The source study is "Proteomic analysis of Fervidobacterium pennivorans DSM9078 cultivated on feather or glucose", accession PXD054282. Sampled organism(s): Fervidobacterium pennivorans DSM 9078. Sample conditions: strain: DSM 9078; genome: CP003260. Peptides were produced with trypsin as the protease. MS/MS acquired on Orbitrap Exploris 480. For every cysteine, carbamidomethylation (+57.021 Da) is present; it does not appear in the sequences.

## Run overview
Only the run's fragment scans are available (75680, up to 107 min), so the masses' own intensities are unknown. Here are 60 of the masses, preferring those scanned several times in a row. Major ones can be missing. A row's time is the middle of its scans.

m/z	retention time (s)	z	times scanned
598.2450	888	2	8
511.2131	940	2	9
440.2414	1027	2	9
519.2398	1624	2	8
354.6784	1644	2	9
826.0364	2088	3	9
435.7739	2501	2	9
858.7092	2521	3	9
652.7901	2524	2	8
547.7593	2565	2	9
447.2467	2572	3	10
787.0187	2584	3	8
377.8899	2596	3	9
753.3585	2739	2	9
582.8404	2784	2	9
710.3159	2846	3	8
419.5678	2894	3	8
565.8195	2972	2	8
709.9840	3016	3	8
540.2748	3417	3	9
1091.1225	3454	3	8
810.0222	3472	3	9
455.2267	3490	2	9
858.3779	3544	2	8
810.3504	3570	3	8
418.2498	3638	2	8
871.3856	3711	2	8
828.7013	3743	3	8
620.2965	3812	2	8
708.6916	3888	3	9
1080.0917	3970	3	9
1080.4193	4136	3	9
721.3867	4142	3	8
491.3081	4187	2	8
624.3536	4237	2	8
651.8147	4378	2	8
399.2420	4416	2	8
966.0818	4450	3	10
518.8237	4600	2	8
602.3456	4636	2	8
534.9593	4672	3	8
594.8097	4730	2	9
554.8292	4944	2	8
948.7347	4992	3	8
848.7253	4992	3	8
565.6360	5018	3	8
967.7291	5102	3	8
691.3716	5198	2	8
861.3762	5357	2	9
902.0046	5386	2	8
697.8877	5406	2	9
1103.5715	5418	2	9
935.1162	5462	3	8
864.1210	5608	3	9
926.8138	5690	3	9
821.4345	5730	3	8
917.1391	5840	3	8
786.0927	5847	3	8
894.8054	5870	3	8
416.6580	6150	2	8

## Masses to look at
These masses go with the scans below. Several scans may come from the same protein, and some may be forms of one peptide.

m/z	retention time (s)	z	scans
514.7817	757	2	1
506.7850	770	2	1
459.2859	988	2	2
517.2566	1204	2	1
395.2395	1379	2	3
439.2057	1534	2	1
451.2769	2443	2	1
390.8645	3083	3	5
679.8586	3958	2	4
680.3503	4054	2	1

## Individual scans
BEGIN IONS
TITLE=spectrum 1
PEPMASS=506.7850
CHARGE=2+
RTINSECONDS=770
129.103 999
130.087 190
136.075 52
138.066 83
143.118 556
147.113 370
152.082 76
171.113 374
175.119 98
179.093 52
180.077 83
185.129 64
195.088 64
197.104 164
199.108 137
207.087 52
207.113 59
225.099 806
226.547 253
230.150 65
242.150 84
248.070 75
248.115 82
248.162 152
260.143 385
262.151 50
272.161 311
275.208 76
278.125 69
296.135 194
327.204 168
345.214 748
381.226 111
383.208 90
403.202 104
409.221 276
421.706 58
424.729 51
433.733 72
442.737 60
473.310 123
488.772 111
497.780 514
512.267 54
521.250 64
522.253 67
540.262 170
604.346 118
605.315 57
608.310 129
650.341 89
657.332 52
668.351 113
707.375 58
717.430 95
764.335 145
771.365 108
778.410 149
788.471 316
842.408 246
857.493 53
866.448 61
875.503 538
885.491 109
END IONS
Sequence: HSAIMKPTK (0.99)
Fragment matches: y1-H2O = 129.103, y1-NH3 = 130.087, y1 = 147.113, int. PT-CO = 171.113, int. AI = 185.129, a2 = 197.104, int. PT = 199.108, b2-H2O = 207.087, b2 = 225.099, y2-H2O = 230.150, y2 = 248.162, int. MK = 260.143, int. SAI = 272.161, b3-H2O = 278.125, b3 = 296.135, y3-H2O = 327.204, y3 = 345.214, a4 = 381.226, b7 2+ = 383.208, int. SAIM = 403.202, b4 = 409.221, b8-H2O 2+ = 424.729, b8 2+ = 433.733, y4 = 473.310, precursor-H2O 2+ = 497.780, a5 = 512.267, b5-H2O = 522.253, b5 = 540.262, y5 = 604.346, b6-H2O = 650.341, b6 = 668.351, y6 = 717.430, y7 = 788.471, y8-H2O = 857.493, b8 = 866.448, y8 = 875.503

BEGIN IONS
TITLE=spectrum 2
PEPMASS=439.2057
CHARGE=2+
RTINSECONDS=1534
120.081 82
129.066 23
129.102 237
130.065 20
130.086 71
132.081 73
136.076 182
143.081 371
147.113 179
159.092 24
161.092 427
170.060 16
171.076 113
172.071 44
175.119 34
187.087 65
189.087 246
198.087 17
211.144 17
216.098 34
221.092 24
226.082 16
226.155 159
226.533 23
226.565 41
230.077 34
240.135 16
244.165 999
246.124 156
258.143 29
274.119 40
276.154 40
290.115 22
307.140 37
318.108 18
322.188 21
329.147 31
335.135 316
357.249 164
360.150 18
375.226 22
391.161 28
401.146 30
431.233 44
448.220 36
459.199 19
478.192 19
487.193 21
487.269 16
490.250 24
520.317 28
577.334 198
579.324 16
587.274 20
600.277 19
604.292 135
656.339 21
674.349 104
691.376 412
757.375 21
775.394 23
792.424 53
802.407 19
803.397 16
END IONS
Sequence: SWNDVEK (0.90)
Fragment matches: y1-H2O = 129.102, y1-NH3 = 130.086, y1 = 147.113, imm W = 159.092, a2 = 246.124, y2-H2O = 258.143, b2 = 274.119, y2 = 276.154, y3 = 375.226, y4 = 490.250, y5-NH3 = 587.274, y5 = 604.292

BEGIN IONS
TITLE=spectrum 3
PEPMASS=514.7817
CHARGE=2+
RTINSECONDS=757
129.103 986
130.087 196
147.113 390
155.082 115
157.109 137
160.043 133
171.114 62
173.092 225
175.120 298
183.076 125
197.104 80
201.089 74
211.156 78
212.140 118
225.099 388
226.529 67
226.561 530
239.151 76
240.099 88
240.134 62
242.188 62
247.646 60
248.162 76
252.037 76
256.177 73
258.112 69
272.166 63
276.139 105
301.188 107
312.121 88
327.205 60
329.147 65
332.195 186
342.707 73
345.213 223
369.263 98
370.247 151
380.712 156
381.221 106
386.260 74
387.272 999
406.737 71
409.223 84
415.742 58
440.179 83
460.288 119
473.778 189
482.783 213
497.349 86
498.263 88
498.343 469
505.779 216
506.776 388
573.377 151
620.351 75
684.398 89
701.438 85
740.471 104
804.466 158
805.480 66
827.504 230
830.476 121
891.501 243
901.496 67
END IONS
Compared with scan 1, this peptide measures about 15.99 Da heavier. Recurring here: scan 1's b2, b4, y1, y2 and y3. Moved by the same mass: that scan's y5 to 620.351, y7 to 804.466, y8 to 891.501.
Sequence: HSAIM(+15.99)KPTK (0.99)
Fragment matches: y1-H2O = 129.103, y1-NH3 = 130.087, y1 = 147.113, a2 = 197.104, b2 = 225.099, y2 = 248.162, y3-H2O = 327.205, y3 = 345.213, b4 = 409.223, precursor-CH4SO 2+ = 482.783, precursor-H2O 2+ = 505.779, y5 = 620.351, y7-CH4SO = 740.471, y7 = 804.466, y8-CH4SO = 827.504, y8 = 891.501

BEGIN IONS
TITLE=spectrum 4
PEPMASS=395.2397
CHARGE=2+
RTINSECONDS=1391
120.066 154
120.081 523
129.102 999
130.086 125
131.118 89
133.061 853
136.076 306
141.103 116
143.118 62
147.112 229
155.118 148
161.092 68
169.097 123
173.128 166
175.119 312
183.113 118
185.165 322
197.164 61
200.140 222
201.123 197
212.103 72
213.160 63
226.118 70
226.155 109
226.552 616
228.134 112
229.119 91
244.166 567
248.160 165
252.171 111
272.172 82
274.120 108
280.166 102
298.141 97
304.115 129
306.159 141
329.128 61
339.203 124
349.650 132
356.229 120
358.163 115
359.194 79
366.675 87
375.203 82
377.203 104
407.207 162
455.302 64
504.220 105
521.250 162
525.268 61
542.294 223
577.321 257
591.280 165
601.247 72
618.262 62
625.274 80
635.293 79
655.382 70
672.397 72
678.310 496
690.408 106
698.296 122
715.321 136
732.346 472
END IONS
Sequence: VLTVETK (0.80)
Fragment matches: y1-H2O = 129.102, y1-NH3 = 130.086, y1 = 147.112, a2 = 185.165, b2 = 213.160, y2 = 248.160, y3-H2O = 359.194, y3 = 377.203, y5 = 577.321, y6-H2O = 672.397, y6 = 690.408
Probable second peptide in the scan: NIKVPNNTMR, charge 3, m/z 396.22; its peaks: y1 = 175.119, b2 = 228.134, y2 = 306.159, b3 = 356.229, y3 = 407.207, y4 = 521.250, y5 = 635.293, y6 = 732.346

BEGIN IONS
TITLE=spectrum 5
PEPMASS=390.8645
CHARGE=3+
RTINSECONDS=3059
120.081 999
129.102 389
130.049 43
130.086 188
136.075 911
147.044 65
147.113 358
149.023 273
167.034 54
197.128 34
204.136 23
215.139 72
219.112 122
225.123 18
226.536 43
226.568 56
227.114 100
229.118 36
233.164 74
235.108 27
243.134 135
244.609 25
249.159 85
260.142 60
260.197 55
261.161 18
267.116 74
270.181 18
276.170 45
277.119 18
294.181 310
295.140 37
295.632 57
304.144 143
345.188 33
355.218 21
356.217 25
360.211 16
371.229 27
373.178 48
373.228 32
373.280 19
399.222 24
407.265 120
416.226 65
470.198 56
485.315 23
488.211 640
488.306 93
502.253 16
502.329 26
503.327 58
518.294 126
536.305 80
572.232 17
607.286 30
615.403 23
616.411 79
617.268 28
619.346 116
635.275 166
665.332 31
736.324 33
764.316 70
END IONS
Sequence: SREDFEIFK (0.99)
Fragment matches: imm F = 120.081, y1-H2O = 129.102, y1-NH3 = 130.086, y1 = 147.113, y3 2+ = 204.136, int. EI-CO = 215.139, int. EI-H2O = 225.123, b2-NH3 = 227.114, int. IF-CO = 233.164, int. EI = 243.134, b4 2+ = 244.609, y4-NH3 2+ = 260.142, int. IF = 261.161, y2-H2O = 276.170, int. FE = 277.119, y2 = 294.181, a3 = 345.188, b3 = 373.178, y3 = 407.265, b4-H2O = 470.198, b4 = 488.211, y4-H2O = 518.294, y4 = 536.305, a5 = 607.286, b5-H2O = 617.268, b5 = 635.275, a6 = 736.324, b6 = 764.316

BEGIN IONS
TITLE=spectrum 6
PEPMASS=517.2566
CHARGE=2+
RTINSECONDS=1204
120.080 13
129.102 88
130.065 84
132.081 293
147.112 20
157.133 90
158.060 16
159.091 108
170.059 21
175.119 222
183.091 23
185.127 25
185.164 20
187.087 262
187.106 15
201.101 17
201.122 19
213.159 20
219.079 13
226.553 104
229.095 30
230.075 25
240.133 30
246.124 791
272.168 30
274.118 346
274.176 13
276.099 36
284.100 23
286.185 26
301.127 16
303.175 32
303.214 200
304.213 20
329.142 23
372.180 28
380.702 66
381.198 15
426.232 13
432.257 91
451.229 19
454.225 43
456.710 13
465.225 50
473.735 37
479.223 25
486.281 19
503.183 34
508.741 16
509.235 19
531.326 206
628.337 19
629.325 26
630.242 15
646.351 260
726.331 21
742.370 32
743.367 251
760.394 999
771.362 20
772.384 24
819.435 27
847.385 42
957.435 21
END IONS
Compared with scan 2, this peptide measures about 156.10 Da heavier. The peaks in common include scan 2's b2. Shifted by that mass: scan 2's y1 to 303.214 (y2 here), y2 to 432.257 (y3 here), y3 to 531.326 (y4 here), y4 to 646.351 (y5 here), y5 to 760.394 (y6 here).
Sequence: SWNDVEKR (0.99)
Fragment matches: imm W = 159.091, y1 = 175.119, int. ND = 230.075, a2 = 246.124, b2 = 274.118, y2-NH3 = 286.185, int. WN = 301.127, y2 = 303.214, int. NDV = 329.142, y6 2+ = 380.702, y3 = 432.257, y7-NH3 2+ = 465.225, y7 2+ = 473.735, b4 = 503.183, precursor-NH3 2+ = 508.741, y4 = 531.326, y5-H2O = 628.337, y5-NH3 = 629.325, y5 = 646.351, y6-NH3 = 743.367, y6 = 760.394

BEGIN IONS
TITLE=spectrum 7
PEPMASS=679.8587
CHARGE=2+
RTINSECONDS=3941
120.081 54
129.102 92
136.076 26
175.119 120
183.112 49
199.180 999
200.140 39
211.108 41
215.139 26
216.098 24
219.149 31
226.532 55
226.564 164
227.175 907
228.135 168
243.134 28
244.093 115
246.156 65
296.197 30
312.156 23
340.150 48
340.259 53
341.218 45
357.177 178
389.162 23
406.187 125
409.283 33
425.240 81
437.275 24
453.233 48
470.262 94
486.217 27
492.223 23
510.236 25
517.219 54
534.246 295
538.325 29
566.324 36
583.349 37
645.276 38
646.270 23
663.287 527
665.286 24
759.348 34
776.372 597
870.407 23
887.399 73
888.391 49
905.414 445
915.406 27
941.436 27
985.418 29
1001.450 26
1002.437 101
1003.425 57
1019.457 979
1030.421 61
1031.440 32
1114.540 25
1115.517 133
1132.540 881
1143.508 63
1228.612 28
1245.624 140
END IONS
Sequence: ILLNELEQCAR (0.99)
Fragment matches: y1 = 175.119, a2 = 199.180, int. LN-CO = 200.140, int. EL-CO = 215.139, int. NE-CO = 216.098, b2 = 227.175, int. LN = 228.135, int. EL = 243.134, int. NE = 244.093, y2 = 246.156, b3 = 340.259, int. LLN = 341.218, int. LNE = 357.177, y3-NH3 = 389.162, y3 = 406.187, b4-NH3 = 437.275, int. LLNE = 470.262, int. NELE = 486.217, y8 2+ = 510.236, y4-NH3 = 517.219, y4 = 534.246, b5-NH3 = 566.324, b5 = 583.349, y5-H2O = 645.276, y5 = 663.287, y6-NH3 = 759.348, y6 = 776.372, y7-H2O = 887.399, y7-NH3 = 888.391, y7 = 905.414, y8-H2O = 1001.450, y8-NH3 = 1002.437, y8 = 1019.457, y9-H2O = 1114.540, y9-NH3 = 1115.517, y9 = 1132.540, y10 = 1245.624

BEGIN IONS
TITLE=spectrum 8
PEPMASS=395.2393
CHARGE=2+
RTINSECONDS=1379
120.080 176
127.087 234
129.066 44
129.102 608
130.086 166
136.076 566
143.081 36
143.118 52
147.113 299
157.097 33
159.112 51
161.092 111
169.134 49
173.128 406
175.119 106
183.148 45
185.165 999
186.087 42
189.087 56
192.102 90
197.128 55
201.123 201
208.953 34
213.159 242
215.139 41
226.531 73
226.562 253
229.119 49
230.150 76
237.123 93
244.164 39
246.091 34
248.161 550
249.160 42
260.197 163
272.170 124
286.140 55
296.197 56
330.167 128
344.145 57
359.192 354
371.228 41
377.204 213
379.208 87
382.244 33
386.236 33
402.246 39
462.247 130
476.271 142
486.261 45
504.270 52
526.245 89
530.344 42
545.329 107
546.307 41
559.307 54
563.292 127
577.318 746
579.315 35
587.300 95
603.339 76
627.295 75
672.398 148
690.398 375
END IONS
Sequence: VLTVETK (0.98)
Fragment matches: y1-H2O = 129.102, y1-NH3 = 130.086, y1 = 147.113, int. TV-CO = 173.128, a2 = 185.165, int. LT-H2O = 197.128, int. TV = 201.123, b2 = 213.159, int. LT = 215.139, int. VE = 229.119, y2-H2O = 230.150, y2 = 248.161, b3-H2O = 296.197, int. TVE = 330.167, y3-H2O = 359.192, y3 = 377.204, precursor-H2O 2+ = 386.236, y4 = 476.271, y5-H2O = 559.307, y5 = 577.318, y6-H2O = 672.398, y6 = 690.398

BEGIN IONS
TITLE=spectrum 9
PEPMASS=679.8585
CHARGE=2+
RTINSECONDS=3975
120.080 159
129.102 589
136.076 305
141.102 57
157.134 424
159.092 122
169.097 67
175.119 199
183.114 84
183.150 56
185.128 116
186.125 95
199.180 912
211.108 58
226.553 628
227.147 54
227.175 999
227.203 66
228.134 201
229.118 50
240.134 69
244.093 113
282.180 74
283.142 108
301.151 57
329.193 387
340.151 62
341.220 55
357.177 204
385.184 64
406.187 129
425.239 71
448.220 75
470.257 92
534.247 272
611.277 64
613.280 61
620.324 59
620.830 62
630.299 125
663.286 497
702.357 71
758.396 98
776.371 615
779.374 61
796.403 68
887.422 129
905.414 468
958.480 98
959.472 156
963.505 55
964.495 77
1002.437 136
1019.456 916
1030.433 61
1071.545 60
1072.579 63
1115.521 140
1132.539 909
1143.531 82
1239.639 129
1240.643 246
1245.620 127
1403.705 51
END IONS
Same precursor as scan 7. Shared peaks include that scan's y3, y4, y5, y6, y7, y8, y9 and y10.
Sequence: ILLNELEQCAR (0.99)
Fragment matches: y1 = 175.119, a2 = 199.180, b2 = 227.175, int. LN = 228.134, int. NE = 244.093, int. LLN = 341.220, int. LNE = 357.177, y3 = 406.187, int. LLNE = 470.257, y4 = 534.247, y5 = 663.286, y6 = 776.371, y7 = 905.414, y8-NH3 = 1002.437, y8 = 1019.456, y9-NH3 = 1115.521, y9 = 1132.539, y10 = 1245.620

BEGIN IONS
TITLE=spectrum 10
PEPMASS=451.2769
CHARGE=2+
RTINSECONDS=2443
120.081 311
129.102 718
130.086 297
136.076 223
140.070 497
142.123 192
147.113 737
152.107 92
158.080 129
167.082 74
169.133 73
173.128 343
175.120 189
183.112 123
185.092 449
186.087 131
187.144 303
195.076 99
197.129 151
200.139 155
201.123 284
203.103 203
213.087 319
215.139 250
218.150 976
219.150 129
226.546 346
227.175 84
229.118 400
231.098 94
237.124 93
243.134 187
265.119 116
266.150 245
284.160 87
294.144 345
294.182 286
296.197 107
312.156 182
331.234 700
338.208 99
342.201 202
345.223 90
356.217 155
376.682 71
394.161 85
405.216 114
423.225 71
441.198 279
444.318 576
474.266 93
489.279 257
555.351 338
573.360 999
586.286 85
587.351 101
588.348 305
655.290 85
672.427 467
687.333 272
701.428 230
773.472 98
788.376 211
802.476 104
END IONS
Sequence: VTLVSGGIR (0.90)
Fragment matches: a2 = 173.128, y1 = 175.120, b2-H2O = 183.112, b2 = 201.123, b3-H2O = 296.197, y3 = 345.223, y5 = 489.279, y6 = 588.348, y7 = 701.428, y8 = 802.476

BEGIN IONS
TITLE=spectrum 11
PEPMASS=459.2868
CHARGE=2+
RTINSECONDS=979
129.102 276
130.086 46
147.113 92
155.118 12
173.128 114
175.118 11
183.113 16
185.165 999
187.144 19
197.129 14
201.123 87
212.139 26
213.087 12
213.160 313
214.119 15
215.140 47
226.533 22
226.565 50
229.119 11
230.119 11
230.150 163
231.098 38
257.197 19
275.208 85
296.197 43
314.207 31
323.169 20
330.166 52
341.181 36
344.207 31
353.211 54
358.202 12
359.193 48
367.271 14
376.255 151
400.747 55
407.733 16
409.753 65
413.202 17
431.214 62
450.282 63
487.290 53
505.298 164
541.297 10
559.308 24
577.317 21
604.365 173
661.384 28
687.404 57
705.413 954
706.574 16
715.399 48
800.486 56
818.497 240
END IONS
Against scan 8, the neutral mass is about 128.10 Da heavier. The peaks in common include scan 8's b2 and y1. Shifted by that mass: scan 8's y2 to 376.255 (y3 here), y3 to 505.298 (y4 here), y4 to 604.365 (y5 here), y5 to 705.413 (y6 here), y6 to 818.497 (y7 here).
Sequence: VLTVETKK (0.99)
Fragment matches: y1-H2O = 129.102, y1-NH3 = 130.086, y1 = 147.113, int. TV-CO = 173.128, int. TV-H2O = 183.113, a2 = 185.165, int. LT-CO = 187.144, int. LT-H2O = 197.129, int. TV = 201.123, int. TK-H2O = 212.139, int. ET-H2O = 213.087, b2 = 213.160, int. LT = 215.140, int. VE = 229.119, int. TK = 230.150, int. ET = 231.098, y2-H2O = 257.197, y2 = 275.208, b3-H2O = 296.197, b3 = 314.207, int. TVE = 330.166, int. ETK-H2O = 341.181, y6-H2O 2+ = 344.207, y6 2+ = 353.211, int. ETK = 359.193, y3 = 376.255, y7-H2O 2+ = 400.747, y7 2+ = 409.753, int. TVET = 431.214, precursor-H2O 2+ = 450.282, y4-H2O = 487.290, y4 = 505.298, y5 = 604.365, y6-H2O = 687.404, y6 = 705.413, y7-H2O = 800.486, y7 = 818.497

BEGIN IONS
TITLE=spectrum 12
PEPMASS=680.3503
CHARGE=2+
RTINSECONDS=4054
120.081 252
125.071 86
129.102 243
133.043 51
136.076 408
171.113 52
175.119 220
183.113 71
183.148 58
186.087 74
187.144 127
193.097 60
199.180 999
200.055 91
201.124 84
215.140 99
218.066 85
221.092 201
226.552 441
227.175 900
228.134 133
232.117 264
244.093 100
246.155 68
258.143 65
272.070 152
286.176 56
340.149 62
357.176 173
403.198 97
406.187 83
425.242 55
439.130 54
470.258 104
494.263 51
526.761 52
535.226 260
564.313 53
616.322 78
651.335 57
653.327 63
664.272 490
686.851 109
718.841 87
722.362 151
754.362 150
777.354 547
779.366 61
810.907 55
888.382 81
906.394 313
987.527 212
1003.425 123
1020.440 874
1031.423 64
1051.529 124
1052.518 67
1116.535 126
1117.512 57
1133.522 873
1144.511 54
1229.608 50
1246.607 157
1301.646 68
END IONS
Compared with scan 7, this peptide measures about 0.98 Da heavier. The peaks in common include that scan's b2, y1, y2 and y3. Shifted by that mass: that scan's y4 to 535.226, y5 to 664.272, y6 to 777.354, y7 to 906.394, y8 to 1020.440.
Sequence: ILLNELEQ(+0.98)CAR (0.99)
Fragment matches: imm C(cam) = 133.043, y1 = 175.119, a2 = 199.180, b2 = 227.175, int. LN = 228.134, int. NE = 244.093, y2 = 246.155, int. LNE = 357.176, y3 = 406.187, int. LLNE = 470.258, y4 = 535.226, y5 = 664.272, y6 = 777.354, y7-H2O = 888.382, y7 = 906.394, y8 = 1020.440, y9 = 1133.522, y10 = 1246.607

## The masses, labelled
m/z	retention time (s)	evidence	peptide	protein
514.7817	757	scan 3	HSAIM(+15.99)KPTK	D-aminopeptidase (H9UF17)
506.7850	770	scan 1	HSAIMKPTK	D-aminopeptidase (H9UF17)
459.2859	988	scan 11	VLTVETKK	D-aminopeptidase (H9UF17)
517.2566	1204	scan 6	SWNDVEKR	D-aminopeptidase (H9UF17)
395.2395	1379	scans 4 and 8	VLTVETK	D-aminopeptidase (H9UF17)
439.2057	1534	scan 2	SWNDVEK	D-aminopeptidase (H9UF17)
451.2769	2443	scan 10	VTLVSGGIR	D-aminopeptidase (H9UF17)
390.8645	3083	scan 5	SREDFEIFK	D-aminopeptidase (H9UF17)
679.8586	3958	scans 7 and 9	ILLNELEQCAR	D-aminopeptidase (H9UF17)
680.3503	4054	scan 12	ILLNELEQ(+0.98)CAR	D-aminopeptidase (H9UF17)

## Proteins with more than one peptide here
- Scans 1, 2, 3, 5, 6, 7, 8, 9, 10, 11 and 12: 8 peptides of D-aminopeptidase (Ferpe_2064, H9UF17). These scans cover residues 22-29, 77-85, 172-179, 184-203 and 209-217 of its 279 residues. Scan 4 may belong here too.